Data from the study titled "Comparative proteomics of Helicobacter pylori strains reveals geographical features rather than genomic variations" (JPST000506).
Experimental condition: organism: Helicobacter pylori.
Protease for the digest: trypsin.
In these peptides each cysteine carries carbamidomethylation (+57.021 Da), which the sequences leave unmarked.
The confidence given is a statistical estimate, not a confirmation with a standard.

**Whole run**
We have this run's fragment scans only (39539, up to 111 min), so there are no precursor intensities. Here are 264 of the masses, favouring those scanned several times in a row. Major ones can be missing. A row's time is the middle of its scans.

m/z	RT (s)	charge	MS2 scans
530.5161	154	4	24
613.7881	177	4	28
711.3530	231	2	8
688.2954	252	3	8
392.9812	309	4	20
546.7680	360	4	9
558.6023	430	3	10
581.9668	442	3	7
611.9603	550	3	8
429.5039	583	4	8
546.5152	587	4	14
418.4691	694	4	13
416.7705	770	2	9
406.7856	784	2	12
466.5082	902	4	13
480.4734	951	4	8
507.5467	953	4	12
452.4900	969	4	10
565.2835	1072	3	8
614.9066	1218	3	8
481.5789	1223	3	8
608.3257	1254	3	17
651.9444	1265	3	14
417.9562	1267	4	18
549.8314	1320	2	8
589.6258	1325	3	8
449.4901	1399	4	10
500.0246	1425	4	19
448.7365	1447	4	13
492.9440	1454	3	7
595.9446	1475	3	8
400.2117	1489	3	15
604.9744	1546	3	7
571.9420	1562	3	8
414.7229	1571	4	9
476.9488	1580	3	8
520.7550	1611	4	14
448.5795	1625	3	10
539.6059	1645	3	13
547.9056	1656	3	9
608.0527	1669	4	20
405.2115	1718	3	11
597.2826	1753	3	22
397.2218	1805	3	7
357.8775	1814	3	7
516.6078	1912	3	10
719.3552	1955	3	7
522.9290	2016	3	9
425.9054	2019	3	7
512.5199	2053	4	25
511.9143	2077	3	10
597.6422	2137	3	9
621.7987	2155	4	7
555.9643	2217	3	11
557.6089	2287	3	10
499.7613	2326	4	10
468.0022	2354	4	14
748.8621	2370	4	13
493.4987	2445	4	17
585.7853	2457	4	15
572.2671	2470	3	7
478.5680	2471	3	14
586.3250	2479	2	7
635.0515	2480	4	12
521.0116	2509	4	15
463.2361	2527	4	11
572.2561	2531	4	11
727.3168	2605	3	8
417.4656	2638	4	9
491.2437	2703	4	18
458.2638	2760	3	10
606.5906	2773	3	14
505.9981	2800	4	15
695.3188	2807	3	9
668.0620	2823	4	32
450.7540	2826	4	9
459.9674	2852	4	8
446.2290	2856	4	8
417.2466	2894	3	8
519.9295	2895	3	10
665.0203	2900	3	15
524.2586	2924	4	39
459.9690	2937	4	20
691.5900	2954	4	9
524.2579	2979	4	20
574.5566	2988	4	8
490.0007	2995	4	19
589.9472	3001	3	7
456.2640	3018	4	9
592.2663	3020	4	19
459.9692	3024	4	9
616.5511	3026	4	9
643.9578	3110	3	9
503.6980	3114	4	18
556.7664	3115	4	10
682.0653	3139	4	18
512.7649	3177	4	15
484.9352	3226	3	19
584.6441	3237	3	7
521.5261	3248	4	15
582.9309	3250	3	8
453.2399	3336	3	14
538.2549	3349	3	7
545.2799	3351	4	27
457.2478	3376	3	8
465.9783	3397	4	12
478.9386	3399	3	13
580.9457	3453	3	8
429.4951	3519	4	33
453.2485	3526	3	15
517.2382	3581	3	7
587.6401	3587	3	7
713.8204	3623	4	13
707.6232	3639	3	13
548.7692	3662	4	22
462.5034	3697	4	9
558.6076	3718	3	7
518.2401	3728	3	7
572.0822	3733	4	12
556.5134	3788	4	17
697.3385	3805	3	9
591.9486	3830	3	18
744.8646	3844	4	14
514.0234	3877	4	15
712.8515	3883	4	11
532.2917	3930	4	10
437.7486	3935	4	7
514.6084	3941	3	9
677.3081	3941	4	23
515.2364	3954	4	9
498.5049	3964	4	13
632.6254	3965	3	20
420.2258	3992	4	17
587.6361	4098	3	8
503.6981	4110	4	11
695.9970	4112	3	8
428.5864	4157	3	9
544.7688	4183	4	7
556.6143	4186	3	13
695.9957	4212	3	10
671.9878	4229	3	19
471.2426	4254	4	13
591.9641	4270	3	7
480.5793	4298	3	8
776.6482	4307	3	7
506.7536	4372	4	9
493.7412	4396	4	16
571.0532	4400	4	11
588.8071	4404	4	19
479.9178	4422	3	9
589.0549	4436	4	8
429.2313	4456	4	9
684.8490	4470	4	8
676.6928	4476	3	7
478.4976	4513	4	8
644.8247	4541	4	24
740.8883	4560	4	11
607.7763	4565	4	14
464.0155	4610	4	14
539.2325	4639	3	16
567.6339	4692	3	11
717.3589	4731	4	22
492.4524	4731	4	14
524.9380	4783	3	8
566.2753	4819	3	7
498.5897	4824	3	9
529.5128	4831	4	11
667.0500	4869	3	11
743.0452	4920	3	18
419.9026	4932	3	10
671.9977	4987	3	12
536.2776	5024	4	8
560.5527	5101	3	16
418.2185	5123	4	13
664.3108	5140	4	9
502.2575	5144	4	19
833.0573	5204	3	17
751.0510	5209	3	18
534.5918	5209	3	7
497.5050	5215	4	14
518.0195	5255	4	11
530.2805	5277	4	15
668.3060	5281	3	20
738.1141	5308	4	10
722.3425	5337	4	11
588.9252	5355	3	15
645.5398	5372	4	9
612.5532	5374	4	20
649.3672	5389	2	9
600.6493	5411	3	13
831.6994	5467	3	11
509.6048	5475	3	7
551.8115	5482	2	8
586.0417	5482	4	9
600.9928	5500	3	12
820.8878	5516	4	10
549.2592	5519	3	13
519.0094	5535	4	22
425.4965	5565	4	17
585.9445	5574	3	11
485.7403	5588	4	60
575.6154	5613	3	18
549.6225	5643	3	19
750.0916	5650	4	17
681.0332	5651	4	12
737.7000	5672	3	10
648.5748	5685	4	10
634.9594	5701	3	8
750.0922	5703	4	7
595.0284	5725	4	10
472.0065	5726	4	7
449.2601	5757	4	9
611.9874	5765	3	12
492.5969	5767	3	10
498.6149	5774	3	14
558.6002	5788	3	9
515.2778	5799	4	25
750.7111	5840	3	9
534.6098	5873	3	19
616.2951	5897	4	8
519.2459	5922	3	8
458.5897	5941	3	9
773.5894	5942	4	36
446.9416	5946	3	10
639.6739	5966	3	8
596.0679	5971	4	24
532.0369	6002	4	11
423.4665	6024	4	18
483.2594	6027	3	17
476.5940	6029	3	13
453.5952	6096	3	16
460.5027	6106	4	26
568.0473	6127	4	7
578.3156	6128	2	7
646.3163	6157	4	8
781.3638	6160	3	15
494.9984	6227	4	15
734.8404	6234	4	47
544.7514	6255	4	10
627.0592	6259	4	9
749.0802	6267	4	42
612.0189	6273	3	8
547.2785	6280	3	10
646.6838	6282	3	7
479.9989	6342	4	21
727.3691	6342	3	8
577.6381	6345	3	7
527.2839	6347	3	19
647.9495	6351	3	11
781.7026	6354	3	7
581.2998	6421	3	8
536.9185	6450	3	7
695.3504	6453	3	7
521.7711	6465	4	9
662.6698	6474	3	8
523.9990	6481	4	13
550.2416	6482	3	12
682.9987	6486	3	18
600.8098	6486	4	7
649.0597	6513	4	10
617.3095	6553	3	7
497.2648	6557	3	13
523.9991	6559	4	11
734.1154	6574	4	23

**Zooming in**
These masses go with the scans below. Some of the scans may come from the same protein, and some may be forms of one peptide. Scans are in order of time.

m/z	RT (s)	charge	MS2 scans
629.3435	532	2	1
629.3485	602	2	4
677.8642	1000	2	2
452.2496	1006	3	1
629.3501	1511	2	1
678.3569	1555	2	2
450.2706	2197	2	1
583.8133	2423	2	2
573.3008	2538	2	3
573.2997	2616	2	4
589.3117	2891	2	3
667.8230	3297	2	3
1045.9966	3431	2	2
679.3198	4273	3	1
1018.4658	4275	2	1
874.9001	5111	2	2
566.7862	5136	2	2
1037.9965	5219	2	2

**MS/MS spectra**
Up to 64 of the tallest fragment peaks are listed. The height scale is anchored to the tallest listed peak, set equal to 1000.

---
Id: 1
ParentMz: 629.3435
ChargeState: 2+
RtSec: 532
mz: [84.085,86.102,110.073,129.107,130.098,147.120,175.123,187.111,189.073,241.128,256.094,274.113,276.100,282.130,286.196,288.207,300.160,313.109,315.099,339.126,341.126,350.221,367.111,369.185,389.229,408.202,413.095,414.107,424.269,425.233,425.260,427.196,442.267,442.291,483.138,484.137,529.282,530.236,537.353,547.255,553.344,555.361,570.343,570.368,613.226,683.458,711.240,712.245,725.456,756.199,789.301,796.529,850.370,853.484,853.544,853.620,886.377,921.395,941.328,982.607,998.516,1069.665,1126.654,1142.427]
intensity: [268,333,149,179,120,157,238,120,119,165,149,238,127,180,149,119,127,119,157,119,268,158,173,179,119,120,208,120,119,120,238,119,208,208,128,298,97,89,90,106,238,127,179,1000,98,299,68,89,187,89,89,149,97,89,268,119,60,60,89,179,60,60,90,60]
First choice: MGSEGLIPGLRK
Reliability: very strong, 99%
Assigned peaks: y_5 = 570.368, y_6 = 683.458, y_7 = 796.529, y_8 = 853.544, y_9 = 982.607, y_10 = 1069.665, y_11 = 1126.654, b_2 = 189.073, b_3 = 276.100, y_2-NH3 = 286.196, y_5-NH3 = 553.344, internal PGLR = 424.269

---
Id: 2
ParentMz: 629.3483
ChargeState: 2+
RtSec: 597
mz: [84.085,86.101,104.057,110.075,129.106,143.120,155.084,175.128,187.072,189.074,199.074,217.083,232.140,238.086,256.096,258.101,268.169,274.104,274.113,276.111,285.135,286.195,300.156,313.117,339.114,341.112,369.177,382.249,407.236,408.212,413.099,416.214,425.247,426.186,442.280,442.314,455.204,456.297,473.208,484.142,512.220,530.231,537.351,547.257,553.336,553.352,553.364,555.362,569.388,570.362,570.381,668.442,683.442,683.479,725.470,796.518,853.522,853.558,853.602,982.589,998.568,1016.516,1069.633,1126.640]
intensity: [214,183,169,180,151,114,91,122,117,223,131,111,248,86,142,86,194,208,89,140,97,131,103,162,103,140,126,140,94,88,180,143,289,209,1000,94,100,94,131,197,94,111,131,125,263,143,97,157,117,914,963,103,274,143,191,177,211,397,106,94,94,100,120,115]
Same precursor as scan 1. Recurring here: scan 1's b_2, y_5, y_6, y_7, y_8, y_9 and y_11.
First choice: MGSEGLIPGLRK
Reliability: strong, 90%
Next best: KMGSEGLIPGLR - very weak, 10%
Different peptides fit this precursor.
Assigned peaks, assuming the first: y_5 = 570.381, y_6 = 683.442, y_7 = 796.518, y_8 = 853.558, y_9 = 982.589, y_10 = 1069.633, y_11 = 1126.640, b_2 = 189.074, b_3 = 276.111, y_2-NH3 = 286.195, y_4-NH3 = 456.297, y_5-NH3 = 553.352, a_1 = 104.057, internal GSE-H2O = 256.096, internal IPG = 268.169, internal GSE = 274.104, internal EGL = 300.156

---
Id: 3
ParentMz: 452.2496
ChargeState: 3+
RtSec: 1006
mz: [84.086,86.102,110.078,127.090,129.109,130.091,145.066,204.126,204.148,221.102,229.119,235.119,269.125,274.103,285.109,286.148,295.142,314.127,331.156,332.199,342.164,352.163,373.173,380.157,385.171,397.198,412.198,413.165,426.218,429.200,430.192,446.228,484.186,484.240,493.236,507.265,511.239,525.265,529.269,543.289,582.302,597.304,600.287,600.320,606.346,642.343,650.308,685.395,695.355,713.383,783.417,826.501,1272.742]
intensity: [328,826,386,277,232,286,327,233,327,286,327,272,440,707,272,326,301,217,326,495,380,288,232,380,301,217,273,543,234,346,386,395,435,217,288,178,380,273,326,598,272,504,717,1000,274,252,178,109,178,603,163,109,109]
First choice: SGEVVGLLGPNGAGK
Reliability: very strong, 99%
Assigned peaks: y_2 = 204.126, y_4 = 332.199, y_5 = 446.228, y_6 = 543.289, y_7 = 600.320, y_8 = 713.383, y_9 = 826.501, b_2 = 145.066, b_3 = 274.103, b_4 = 373.173, b_6 = 529.269, b_7 = 642.343, y_1-NH3 = 130.091, y_5-NH3 = 429.200, b_6-H2O = 511.239, internal GPN = 269.125

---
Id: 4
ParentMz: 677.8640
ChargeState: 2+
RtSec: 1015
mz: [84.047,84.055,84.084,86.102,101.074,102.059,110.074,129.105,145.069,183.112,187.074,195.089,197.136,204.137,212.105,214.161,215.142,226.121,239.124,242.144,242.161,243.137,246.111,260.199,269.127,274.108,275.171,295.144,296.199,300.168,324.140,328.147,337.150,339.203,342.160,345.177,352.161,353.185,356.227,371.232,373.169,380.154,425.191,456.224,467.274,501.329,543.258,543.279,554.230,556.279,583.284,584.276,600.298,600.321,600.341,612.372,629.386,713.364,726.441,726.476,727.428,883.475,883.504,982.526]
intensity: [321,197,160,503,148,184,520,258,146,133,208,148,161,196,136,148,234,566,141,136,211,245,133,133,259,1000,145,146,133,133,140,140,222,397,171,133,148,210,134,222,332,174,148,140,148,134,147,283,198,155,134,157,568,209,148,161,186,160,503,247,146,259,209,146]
Same neutral mass as scan 3, at another charge and at about the same time. Recurring here: scan 3's b_3, b_4, y_6 and y_7.
First choice: SGEVVGLLGPNGAGK
Reliability: very strong, 99%
Assigned peaks: y_2 = 204.137, y_3 = 275.171, y_6 = 543.279, y_7 = 600.321, y_10 = 883.504, b_3 = 274.108, b_4 = 373.169, y_1-H2O = 129.105, y_7-NH3 = 583.284, a_3 = 246.111, a_4 = 345.177, immonium E-H2O = 84.047

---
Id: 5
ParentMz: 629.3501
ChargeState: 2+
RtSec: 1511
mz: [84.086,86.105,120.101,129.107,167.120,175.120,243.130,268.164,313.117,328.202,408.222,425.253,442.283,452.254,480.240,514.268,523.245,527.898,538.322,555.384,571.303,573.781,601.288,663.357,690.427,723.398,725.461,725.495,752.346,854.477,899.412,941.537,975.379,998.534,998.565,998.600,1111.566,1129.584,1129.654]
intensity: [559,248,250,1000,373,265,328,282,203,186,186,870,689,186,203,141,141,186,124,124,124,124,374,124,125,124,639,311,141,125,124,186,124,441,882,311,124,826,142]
First choice: KMGSEGLIPGLR
Reliability: very strong, 99%
Assigned peaks: y_1 = 175.120, y_4 = 442.283, y_7 = 725.461, y_8 = 854.477, y_9 = 941.537, y_10 = 998.565, y_11 = 1129.584, y_3-NH3 = 328.202, y_4-NH3 = 425.253, y_5-NH3 = 538.322, y_11-H2O = 1111.566, internal IPG = 268.164

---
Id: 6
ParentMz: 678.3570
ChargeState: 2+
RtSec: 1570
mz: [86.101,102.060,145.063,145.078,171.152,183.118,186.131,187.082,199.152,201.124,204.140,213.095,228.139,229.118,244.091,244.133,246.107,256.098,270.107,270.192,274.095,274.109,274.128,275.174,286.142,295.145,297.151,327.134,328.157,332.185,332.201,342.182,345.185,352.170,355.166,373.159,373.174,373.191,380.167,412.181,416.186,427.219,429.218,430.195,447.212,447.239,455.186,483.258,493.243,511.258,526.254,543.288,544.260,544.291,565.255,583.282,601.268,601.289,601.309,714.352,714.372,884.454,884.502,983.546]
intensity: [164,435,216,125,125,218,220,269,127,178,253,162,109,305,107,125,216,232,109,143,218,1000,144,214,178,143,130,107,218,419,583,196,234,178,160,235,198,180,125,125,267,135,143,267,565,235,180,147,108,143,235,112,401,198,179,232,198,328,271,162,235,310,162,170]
Against scan 3, the neutral mass is about 0.97 Da heavier. The peaks in common include scan 3's b_2, b_3 and b_4. Moved by the same mass: scan 3's y_5 to 447.212, y_6 to 544.260, y_7 to 601.289, y_8 to 714.372.
First choice: SGEVVGLLGPN(deam)GAGK
Reliability: strong, 95%
Assigned peaks: y_2 = 204.140, y_3 = 275.174, y_4 = 332.185, y_5 = 447.212, y_6 = 544.260, y_7 = 601.289, y_8 = 714.372, y_10 = 884.502, y_11 = 983.546, b_2 = 145.063, b_3 = 274.109, b_4 = 373.174, y_5-NH3 = 430.195, b_3-H2O = 256.098, b_4-H2O = 355.166, b_6-H2O = 511.258, a_3 = 246.107, internal N(deam)GA = 244.091, internal GPN(deam) = 270.107, internal GEV = 286.142, internal GPN(deam)G = 327.134

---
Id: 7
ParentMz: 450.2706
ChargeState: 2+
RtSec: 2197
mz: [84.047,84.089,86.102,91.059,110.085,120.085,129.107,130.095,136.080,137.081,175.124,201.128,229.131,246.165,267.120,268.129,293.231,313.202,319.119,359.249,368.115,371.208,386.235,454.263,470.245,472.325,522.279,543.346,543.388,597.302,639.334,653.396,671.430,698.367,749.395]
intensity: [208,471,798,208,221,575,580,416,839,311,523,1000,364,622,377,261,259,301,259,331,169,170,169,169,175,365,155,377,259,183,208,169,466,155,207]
First choice: DIQALIAR
Reliability: very strong, 99%
Assigned peaks: y_1 = 175.124, y_2 = 246.165, y_3 = 359.249, y_4 = 472.325, y_5 = 543.346, y_6 = 671.430, y_2-NH3 = 229.131, a_2 = 201.128, immonium Q-NH3 = 84.047

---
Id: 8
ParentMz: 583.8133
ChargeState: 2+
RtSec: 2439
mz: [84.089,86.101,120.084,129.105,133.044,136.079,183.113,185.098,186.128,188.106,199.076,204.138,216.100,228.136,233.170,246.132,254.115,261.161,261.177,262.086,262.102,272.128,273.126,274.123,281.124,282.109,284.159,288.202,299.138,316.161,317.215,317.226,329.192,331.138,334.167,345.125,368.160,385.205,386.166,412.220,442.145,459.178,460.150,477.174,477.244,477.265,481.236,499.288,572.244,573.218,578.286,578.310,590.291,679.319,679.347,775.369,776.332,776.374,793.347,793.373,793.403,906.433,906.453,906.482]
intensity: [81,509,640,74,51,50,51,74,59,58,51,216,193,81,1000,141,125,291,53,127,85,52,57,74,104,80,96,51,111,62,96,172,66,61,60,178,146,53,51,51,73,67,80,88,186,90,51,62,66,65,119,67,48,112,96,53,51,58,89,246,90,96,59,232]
First choice: LFINTTCIGK
Reliability: very strong, 99%
Assigned peaks: y_2 = 204.138, y_3 = 317.215, y_4 = 477.244, y_5 = 578.286, y_6 = 679.347, y_7 = 793.373, y_8 = 906.482, b_2 = 261.161, y_1-H2O = 129.105, y_7-H2O = 775.369, y_7-NH3 = 776.374, a_2 = 233.170, internal CIG = 331.138, internal NTTC = 477.174, immonium C(cam) = 133.044

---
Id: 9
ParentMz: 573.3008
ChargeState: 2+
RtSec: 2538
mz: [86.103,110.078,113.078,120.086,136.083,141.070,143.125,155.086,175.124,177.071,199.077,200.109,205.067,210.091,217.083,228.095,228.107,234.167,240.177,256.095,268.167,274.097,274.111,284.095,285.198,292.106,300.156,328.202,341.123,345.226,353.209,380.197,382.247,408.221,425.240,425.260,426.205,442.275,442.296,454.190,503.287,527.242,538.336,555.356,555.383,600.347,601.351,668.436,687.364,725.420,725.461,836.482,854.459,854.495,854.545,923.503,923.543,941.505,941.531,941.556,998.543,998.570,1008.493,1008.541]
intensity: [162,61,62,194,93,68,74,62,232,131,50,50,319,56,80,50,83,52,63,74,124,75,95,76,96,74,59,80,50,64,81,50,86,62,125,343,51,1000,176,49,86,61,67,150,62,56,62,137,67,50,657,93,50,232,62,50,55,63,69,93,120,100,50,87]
Compared with scan 5, the neutral mass is about 112.10 Da lighter. Recurring here: scan 5's y_1, y_4, y_7, y_8, y_9 and y_10.
First choice: M(ox)GSEGLIPGLR
Reliability: very strong, 99%
Assigned peaks: y_1 = 175.124, y_3 = 345.226, y_4 = 442.275, y_5 = 555.356, y_6 = 668.436, y_7 = 725.461, y_8 = 854.495, y_9 = 941.531, y_10 = 998.570, b_2 = 205.067, b_3 = 292.106, y_3-NH3 = 328.202, y_4-NH3 = 425.260, y_5-NH3 = 538.336, y_8-H2O = 836.482, y_9-H2O = 923.543, b_3-CH4SO = 228.095, b_6-CH4SO = 527.242, a_2 = 177.071, internal SE = 217.083, internal GSE-H2O = 256.095, internal IPG = 268.167, internal GSE = 274.097, internal EGL = 300.156

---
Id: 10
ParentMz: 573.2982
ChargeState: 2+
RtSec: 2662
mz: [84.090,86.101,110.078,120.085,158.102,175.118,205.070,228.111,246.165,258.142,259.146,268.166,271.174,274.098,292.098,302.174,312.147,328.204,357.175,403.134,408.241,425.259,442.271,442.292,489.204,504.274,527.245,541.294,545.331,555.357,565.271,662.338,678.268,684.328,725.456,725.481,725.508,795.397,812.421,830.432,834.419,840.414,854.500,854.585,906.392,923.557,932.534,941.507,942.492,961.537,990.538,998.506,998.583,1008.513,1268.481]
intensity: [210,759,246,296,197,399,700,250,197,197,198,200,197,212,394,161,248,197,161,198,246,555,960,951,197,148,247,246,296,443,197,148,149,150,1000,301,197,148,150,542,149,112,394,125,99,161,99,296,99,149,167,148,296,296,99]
The same precursor as scan 9, but 2 min later. Shared peaks include that scan's b_2, b_3, y_1, y_4, y_5, y_7, y_8 and y_10.
First choice: M(ox)GSEGLIPGLR
Reliability: very strong, 99%
Assigned peaks: y_1 = 175.118, y_4 = 442.271, y_5 = 555.357, y_7 = 725.456, y_8 = 854.500, y_9 = 941.507, y_10 = 998.583, b_2 = 205.070, b_3 = 292.098, y_2-NH3 = 271.174, y_3-NH3 = 328.204, y_4-NH3 = 425.259, y_9-H2O = 923.557, b_4-H2O = 403.134, b_6-CH4SO = 527.245, b_9-H2O = 840.414, precursor-CH4SO²⁺ = 541.294, internal IPG = 268.166, internal GSE = 274.098

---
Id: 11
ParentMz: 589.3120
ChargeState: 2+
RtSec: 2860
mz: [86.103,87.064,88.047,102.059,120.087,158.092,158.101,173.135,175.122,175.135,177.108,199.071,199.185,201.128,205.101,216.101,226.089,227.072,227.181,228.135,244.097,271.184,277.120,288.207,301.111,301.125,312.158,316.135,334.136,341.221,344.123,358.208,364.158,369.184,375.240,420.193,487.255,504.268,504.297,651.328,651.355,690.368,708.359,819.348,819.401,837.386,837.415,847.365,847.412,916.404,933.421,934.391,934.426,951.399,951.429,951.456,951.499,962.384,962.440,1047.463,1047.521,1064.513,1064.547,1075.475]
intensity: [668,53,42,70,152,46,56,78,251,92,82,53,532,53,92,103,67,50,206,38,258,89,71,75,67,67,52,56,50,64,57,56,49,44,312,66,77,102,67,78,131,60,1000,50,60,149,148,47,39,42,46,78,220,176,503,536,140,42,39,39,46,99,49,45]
First choice: LLNEGFESLR
Reliability: very strong, 99%
Assigned peaks: y_1 = 175.122, y_2 = 288.207, y_3 = 375.240, y_4 = 504.297, y_5 = 651.355, y_6 = 708.359, y_7 = 837.415, y_8 = 951.456, y_9 = 1064.547, b_2 = 227.181, b_3 = 341.221, y_1-NH3 = 158.092, y_2-NH3 = 271.184, y_3-NH3 = 358.208, y_4-NH3 = 487.255, y_6-H2O = 690.368, y_7-H2O = 819.401, y_8-NH3 = 934.426, y_9-NH3 = 1047.521, a_2 = 199.185, internal GF-CO = 177.108, internal SL = 201.128, internal GF = 205.101, internal NE-CO = 216.101, internal NE-H2O = 226.089, internal LN = 228.135, internal NE = 244.097, internal FE = 277.120, internal FES = 364.158

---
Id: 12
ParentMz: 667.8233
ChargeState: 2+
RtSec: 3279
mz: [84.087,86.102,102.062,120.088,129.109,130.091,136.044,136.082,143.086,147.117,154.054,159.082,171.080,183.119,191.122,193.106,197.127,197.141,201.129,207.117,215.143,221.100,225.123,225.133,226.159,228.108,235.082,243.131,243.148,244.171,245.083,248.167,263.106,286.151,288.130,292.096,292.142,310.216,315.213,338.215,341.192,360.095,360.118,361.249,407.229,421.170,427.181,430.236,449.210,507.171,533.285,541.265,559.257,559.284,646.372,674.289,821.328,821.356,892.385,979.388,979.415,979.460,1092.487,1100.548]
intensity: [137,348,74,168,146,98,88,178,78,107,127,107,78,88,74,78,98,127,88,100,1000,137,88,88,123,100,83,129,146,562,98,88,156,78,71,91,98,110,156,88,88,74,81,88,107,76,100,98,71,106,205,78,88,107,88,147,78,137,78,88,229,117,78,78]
First choice: ELISAFDEDAPK
Reliability: very strong, 99%
Assigned peaks: y_1 = 147.117, y_2 = 244.171, y_3 = 315.213, y_4 = 430.236, y_5 = 559.284, y_6 = 674.289, y_7 = 821.356, y_8 = 892.385, y_9 = 979.415, y_10 = 1092.487, b_2 = 243.131, y_1-NH3 = 130.091, y_5-H2O = 541.265, b_2-H2O = 225.123, b_3-H2O = 338.215, a_2 = 215.143, internal DED = 360.095, internal SAFD = 421.170, internal FDED = 507.171

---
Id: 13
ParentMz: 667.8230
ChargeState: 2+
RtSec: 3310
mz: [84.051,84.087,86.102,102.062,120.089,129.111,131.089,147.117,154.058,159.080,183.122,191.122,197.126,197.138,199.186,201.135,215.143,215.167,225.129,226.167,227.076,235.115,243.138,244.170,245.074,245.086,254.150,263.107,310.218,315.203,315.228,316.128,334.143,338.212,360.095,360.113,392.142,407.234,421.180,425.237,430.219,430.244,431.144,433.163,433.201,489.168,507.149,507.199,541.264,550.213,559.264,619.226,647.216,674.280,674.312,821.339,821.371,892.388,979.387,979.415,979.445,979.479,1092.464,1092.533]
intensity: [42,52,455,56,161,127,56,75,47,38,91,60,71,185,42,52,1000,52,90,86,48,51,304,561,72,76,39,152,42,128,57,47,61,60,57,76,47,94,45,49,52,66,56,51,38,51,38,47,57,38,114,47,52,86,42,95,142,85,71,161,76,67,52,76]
The same precursor as scan 12. Recurring here: scan 12's b_2, y_1, y_2, y_7 and y_8.
First choice: ELISAFDEDAPK
Reliability: very strong, 99%
Assigned peaks: y_1 = 147.117, y_2 = 244.170, y_3 = 315.203, y_4 = 430.219, y_5 = 559.264, y_6 = 674.312, y_7 = 821.371, y_8 = 892.388, y_9 = 979.445, y_10 = 1092.533, b_2 = 243.138, y_5-H2O = 541.264, b_2-H2O = 225.129, b_3-H2O = 338.212, b_4-H2O = 425.237, a_2 = 215.143, internal SA = 159.080, internal FD = 263.107, internal AFD = 334.143, internal FDE = 392.142, internal SAFD = 421.180, internal DEDA = 431.144

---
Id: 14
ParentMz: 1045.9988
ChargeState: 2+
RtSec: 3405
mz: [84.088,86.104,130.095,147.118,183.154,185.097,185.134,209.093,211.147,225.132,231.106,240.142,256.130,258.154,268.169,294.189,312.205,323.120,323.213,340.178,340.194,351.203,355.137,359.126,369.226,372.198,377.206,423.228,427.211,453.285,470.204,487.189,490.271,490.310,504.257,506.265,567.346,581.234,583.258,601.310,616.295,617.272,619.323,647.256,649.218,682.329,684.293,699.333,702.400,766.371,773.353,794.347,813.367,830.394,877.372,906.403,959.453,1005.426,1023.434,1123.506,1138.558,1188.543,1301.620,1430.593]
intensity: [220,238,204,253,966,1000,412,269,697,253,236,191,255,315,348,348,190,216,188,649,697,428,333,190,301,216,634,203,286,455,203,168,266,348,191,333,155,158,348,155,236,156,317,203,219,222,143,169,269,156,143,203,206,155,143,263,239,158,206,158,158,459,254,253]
First choice: IATTPIELNDEQM(ox)ELTEK
Reliability: strong, 90%
Assigned peaks: y_1 = 147.118, y_3 = 377.206, y_4 = 490.271, y_5 = 619.323, y_6 = 766.371, y_8 = 1023.434, b_2 = 185.134, y_2-H2O = 258.154, y_5-H2O = 601.310, y_7-NH3 = 877.372, y_8-H2O = 1005.426, y_10-CH4SO = 1188.543, y_11-CH4SO = 1301.620, b_3-H2O = 268.169, b_4-H2O = 369.226

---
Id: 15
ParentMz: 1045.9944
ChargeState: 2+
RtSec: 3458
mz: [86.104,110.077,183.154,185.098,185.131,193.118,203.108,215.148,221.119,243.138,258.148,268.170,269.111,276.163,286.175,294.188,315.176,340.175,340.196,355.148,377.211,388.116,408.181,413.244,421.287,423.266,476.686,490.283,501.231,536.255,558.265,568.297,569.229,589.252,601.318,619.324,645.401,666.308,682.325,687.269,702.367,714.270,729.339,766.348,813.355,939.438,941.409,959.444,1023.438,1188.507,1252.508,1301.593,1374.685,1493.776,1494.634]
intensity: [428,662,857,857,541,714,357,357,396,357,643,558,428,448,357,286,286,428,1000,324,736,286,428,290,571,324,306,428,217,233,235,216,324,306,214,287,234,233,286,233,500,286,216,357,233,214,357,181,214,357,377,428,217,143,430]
Same precursor as scan 14. Shared peaks include scan 14's b_2, y_3, y_4, y_5 and y_8.
First choice: IATTPIELNDEQM(ox)ELTEK
Reliability: very strong, 99%
Assigned peaks: y_2 = 276.163, y_3 = 377.211, y_4 = 490.283, y_5 = 619.324, y_6 = 766.348, y_8 = 1023.438, y_10 = 1252.508, y_12 = 1494.634, b_2 = 185.131, b_3 = 286.175, y_2-H2O = 258.148, y_5-H2O = 601.318, y_6-CH4SO = 702.367, y_11-CH4SO = 1301.593, b_3-H2O = 268.170, internal PIELND = 682.325

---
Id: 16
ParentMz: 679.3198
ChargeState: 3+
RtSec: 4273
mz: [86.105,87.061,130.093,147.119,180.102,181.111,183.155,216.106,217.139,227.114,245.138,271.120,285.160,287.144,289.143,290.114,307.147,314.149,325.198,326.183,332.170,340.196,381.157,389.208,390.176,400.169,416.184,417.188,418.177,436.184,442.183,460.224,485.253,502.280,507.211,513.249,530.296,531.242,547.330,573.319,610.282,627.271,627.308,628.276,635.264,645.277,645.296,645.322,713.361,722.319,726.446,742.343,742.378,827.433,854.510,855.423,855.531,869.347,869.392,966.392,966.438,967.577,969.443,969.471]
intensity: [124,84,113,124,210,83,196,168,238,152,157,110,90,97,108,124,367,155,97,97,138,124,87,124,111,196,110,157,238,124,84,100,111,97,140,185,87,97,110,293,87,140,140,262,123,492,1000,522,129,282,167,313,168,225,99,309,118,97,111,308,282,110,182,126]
First choice: MRELDPLNTPFSQAECK
Reliability: very strong, 99%
Assigned peaks: y_1 = 147.119, y_2 = 307.147, y_3 = 436.184, y_4 = 507.211, y_5 = 635.264, y_6 = 722.319, y_7 = 869.392, y_8 = 966.438, b_3 = 417.188, b_4 = 530.296, b_5 = 645.296, b_6 = 742.343, b_7 = 855.423, b_8 = 969.471, b_8²⁺ = 485.253, y_2-NH3 = 290.114, y_3-H2O = 418.177, b_2-NH3 = 271.120, b_3-NH3 = 400.169, b_4-NH3 = 513.249, b_5-H2O = 627.308, b_5-NH3 = 628.276, b_5-H2O²⁺ = 314.149, a_3 = 389.208, a_4 = 502.280, a_7 = 827.433, internal NTPF = 460.224

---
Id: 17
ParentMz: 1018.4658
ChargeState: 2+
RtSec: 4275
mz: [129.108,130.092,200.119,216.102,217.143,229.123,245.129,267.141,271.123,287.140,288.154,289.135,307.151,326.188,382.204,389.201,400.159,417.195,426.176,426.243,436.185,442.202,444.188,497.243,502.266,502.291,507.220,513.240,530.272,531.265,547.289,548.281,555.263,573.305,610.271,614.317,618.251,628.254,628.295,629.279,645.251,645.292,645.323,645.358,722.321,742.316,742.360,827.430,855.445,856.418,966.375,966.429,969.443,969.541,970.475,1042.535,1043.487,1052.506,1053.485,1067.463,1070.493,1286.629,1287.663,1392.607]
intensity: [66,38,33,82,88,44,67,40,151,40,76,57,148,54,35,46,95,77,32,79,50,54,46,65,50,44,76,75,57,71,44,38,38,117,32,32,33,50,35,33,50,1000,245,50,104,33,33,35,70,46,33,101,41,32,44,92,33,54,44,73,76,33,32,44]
The same neutral mass as scan 16, at another charge and at about the same time. Shared peaks include scan 16's b_3, b_5, b_6, y_2, y_3, y_4, y_6 and y_8.
First choice: MRELDPLNTPFSQAECK
Reliability: very strong, 99%
Assigned peaks: y_2 = 307.151, y_3 = 436.185, y_4 = 507.220, y_6 = 722.321, y_8 = 966.429, y_9 = 1067.463, b_2 = 288.154, b_3 = 417.195, b_4 = 530.272, b_5 = 645.292, b_6 = 742.360, b_7 = 855.445, b_8 = 969.443, b_9 = 1070.493, y_2-H2O = 289.135, y_5-NH3 = 618.251, b_2-NH3 = 271.123, b_3-NH3 = 400.159, b_4-NH3 = 513.240, b_5-NH3 = 628.295, b_9-H2O = 1052.506, b_9-NH3 = 1053.485, b_15-H2O²⁺ = 856.418, a_3 = 389.201, a_7 = 827.430, a_9 = 1042.535, internal PF = 245.129

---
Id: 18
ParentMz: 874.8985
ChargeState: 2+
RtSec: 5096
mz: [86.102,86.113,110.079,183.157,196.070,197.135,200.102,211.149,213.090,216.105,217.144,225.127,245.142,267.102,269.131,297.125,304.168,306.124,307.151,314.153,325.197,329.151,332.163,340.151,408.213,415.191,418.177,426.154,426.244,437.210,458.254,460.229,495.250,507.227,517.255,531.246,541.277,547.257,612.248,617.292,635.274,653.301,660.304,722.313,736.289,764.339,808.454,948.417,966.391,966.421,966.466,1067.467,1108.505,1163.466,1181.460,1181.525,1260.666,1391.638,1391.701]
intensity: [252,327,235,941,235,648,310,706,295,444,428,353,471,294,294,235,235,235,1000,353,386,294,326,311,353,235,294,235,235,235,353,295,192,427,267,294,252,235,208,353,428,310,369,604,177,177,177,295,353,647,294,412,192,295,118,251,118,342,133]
Compared with scan 17, this peptide measures about 287.13 Da lighter. The peaks in common include scan 17's y_2, y_4, y_6, y_8 and y_9.
First choice: ELDPLNTPFSQAECK
Reliability: very strong, 99%
Assigned peaks: y_2 = 307.151, y_4 = 507.227, y_5 = 635.274, y_6 = 722.313, y_8 = 966.421, y_9 = 1067.467, y_10 = 1181.525, y_12 = 1391.638, y_3-H2O = 418.177, y_5-H2O = 617.292, y_8-H2O = 948.417, y_10-H2O = 1163.466, b_2-H2O = 225.127, b_3-H2O = 340.151, b_4-H2O = 437.210, internal PFS-H2O = 314.153, internal PFS = 332.163, internal PFSQA = 531.246, internal PFSQAE = 660.304

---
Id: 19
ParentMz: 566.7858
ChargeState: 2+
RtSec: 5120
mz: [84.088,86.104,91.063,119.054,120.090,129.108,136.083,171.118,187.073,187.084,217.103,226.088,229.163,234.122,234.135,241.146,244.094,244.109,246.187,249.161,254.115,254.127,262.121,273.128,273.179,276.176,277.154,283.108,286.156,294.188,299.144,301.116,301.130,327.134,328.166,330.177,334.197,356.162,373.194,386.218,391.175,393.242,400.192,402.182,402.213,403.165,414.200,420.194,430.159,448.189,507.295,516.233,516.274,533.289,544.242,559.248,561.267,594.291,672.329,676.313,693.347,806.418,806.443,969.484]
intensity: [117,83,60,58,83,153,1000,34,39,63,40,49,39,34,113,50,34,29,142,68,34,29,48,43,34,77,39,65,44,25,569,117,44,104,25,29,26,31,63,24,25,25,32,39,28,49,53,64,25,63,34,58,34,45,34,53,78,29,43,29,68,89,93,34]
First choice: YYLGENFKV
Reliability: very strong, 99%
Assigned peaks: y_2 = 246.187, y_3 = 393.242, y_4 = 507.295, y_6 = 693.347, y_7 = 806.443, y_8 = 969.484, b_2 = 327.134, y_2-NH3 = 229.163, y_6-NH3 = 676.313, a_2 = 299.144, internal GEN-H2O = 283.108, internal GEN = 301.116, internal LGEN = 414.200, internal GENF = 448.189

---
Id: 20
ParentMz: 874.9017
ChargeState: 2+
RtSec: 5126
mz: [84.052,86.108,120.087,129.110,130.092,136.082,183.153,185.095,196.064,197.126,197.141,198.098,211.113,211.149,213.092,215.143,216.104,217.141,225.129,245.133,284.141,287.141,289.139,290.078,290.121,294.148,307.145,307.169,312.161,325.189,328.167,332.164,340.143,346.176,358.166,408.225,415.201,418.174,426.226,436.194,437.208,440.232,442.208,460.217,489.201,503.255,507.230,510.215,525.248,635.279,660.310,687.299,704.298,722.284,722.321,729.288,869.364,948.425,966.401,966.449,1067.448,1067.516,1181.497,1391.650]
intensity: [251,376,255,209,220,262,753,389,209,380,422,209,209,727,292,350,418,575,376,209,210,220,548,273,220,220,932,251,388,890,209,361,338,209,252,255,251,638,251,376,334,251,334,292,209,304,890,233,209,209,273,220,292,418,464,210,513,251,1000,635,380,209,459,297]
The same precursor as scan 18. The peaks in common include that scan's y_2, y_4, y_5, y_6 and y_12.
First choice: ELDPLNTPFSQAECK
Reliability: very strong, 99%
Assigned peaks: y_2 = 307.145, y_3 = 436.194, y_4 = 507.230, y_5 = 635.279, y_6 = 722.321, y_7 = 869.364, y_8 = 966.449, y_9 = 1067.516, y_10 = 1181.497, y_12 = 1391.650, b_3 = 358.166, y_1-NH3 = 130.092, y_2-H2O = 289.139, y_2-NH3 = 290.121, y_3-H2O = 418.174, y_4-H2O = 489.201, y_6-H2O = 704.298, y_8-H2O = 948.425, y_9-H2O²⁺ = 525.248, b_2-H2O = 225.129, b_3-H2O = 340.143, b_4-H2O = 437.208, a_2 = 215.143, internal SQA = 287.141, internal PLN = 325.189, internal TPF-H2O = 328.167, internal PFS = 332.164, internal TPF = 346.176, internal NTPF = 460.217, internal PFSQAE = 660.310

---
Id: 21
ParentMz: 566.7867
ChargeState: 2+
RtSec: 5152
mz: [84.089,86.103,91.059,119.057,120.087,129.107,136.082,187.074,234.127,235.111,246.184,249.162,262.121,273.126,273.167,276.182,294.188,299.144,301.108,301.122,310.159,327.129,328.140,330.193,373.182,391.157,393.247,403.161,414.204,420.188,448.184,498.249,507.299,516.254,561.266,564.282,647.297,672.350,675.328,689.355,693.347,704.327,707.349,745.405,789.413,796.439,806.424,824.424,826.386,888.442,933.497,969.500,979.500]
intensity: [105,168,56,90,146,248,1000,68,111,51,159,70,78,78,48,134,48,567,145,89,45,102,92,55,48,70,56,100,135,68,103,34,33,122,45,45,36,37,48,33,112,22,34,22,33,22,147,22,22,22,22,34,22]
The same precursor as scan 19. Shared peaks include that scan's b_2, y_2, y_3, y_4, y_6, y_7 and y_8.
First choice: YYLGENFKV
Reliability: very strong, 99%
Assigned peaks: y_2 = 246.184, y_3 = 393.247, y_4 = 507.299, y_6 = 693.347, y_7 = 806.424, y_8 = 969.500, b_2 = 327.129, y_5-NH3²⁺ = 310.159, y_6-H2O = 675.328, y_7-NH3 = 789.413, a_2 = 299.144, internal GEN = 301.108, internal ENF = 391.157, internal GENF = 448.184

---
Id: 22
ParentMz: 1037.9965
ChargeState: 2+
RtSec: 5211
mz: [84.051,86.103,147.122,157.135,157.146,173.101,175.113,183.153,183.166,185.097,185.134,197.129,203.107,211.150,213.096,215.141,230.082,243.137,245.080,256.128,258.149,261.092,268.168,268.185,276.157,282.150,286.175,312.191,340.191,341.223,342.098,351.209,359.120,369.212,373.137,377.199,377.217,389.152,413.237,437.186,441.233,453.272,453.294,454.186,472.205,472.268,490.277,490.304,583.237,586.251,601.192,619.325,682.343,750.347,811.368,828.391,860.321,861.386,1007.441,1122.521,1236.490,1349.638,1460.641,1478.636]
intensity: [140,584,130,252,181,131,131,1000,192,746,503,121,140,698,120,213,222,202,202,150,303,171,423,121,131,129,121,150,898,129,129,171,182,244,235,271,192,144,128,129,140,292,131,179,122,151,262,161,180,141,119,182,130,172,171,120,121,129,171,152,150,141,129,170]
Against scan 15, this peptide measures about 16.00 Da lighter. The peaks in common include scan 15's b_2, b_3, y_2, y_4 and y_5. Moved by the same mass: that scan's y_6 to 750.347, y_8 to 1007.441, y_10 to 1236.490, y_12 to 1478.636.
First choice: IATTPIELNDEQMELTEK
Reliability: very strong, 99%
Assigned peaks: y_2 = 276.157, y_3 = 377.199, y_4 = 490.277, y_5 = 619.325, y_6 = 750.347, y_8 = 1007.441, y_9 = 1122.521, y_10 = 1236.490, y_11 = 1349.638, y_12 = 1478.636, b_2 = 185.134, b_3 = 286.175, y_2-H2O = 258.149, y_4-H2O = 472.268, y_7-NH3 = 861.386, y_12-H2O = 1460.641, b_3-H2O = 268.168, b_4-H2O = 369.212, a_2 = 157.135, internal TPI = 312.191, internal NDE = 359.120, internal DEQ = 373.137, internal EQM = 389.152, internal TTPI = 413.237, internal TPIE = 441.233, internal PIEL = 453.272, internal ELND = 472.205, internal PIELND = 682.343

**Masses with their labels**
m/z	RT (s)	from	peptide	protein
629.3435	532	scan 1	MGSEGLIPGLRK	rpsZ
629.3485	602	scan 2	MGSEGLIPGLRK	rpsZ
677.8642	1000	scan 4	SGEVVGLLGPNGAGK	LPS export ABC transporter ATP-binding protein (A0A0J8H4Y9)
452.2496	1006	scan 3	SGEVVGLLGPNGAGK	LPS export ABC transporter ATP-binding protein (A0A0J8H4Y9)
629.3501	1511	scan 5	KMGSEGLIPGLR	rpsZ
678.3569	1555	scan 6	SGEVVGLLGPN(deam)GAGK	LPS export ABC transporter ATP-binding protein (A0A0J8H4Y9)
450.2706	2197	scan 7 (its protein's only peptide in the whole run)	DIQALIAR	3'-5' exonuclease (A0AAC8SBI1) (rests on one peptide)
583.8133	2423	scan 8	LFINTTCIGK	Hydrogenase assembly protein HupF (A0A1A9H6L5)
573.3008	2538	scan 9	M(ox)GSEGLIPGLR	rpsZ
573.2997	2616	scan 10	M(ox)GSEGLIPGLR	rpsZ
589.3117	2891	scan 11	LLNEGFESLR	a variant or close relative of HP_0162
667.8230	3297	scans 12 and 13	ELISAFDEDAPK	Hydrogenase assembly protein HupF (A0A1A9H6L5)
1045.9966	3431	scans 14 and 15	IATTPIELNDEQM(ox)ELTEK	HP_0162 (or a close relative)
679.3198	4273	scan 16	MRELDPLNTPFSQAECK	RNA-binding protein (A0A0J8H538)
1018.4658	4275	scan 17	MRELDPLNTPFSQAECK	RNA-binding protein (A0A0J8H538)
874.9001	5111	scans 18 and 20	ELDPLNTPFSQAECK	RNA-binding protein (A0A0J8H538)
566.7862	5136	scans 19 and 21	YYLGENFKV	LPS export ABC transporter ATP-binding protein (A0A0J8H4Y9)
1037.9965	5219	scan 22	IATTPIELNDEQMELTEK	HP_0162 (or a close relative)

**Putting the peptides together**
- Scans 1, 2, 5, 9 and 10: 3 peptides of Small ribosomal subunit protein uS14 (rpsZ, P56021). These scans cover residues 46-58 of its 61 residues.
- Scans 3, 4, 6, 19 and 21: 2 peptides of LPS export ABC transporter ATP-binding protein (BIZ48_03415, A0A0J8H4Y9). These scans cover residues 28-42 and 232-240 of its 240 residues.
- Scans 8, 12 and 13: 2 peptides of Hydrogenase assembly protein HupF (AA973_00230, A0A1A9H6L5). These scans cover residues 29-40 and 137-146 of its 332 residues.
- Scans 11, 14, 15 and 22: 2 peptides of Probable transcriptional regulatory protein HP_0162 (HP_0162, O24970) or of its close relatives.
- Scans 16, 17, 18 and 20: 2 peptides of RNA-binding protein (BIZ48_06950, A0A0J8H538). These scans cover residues 1-17 of its 115 residues.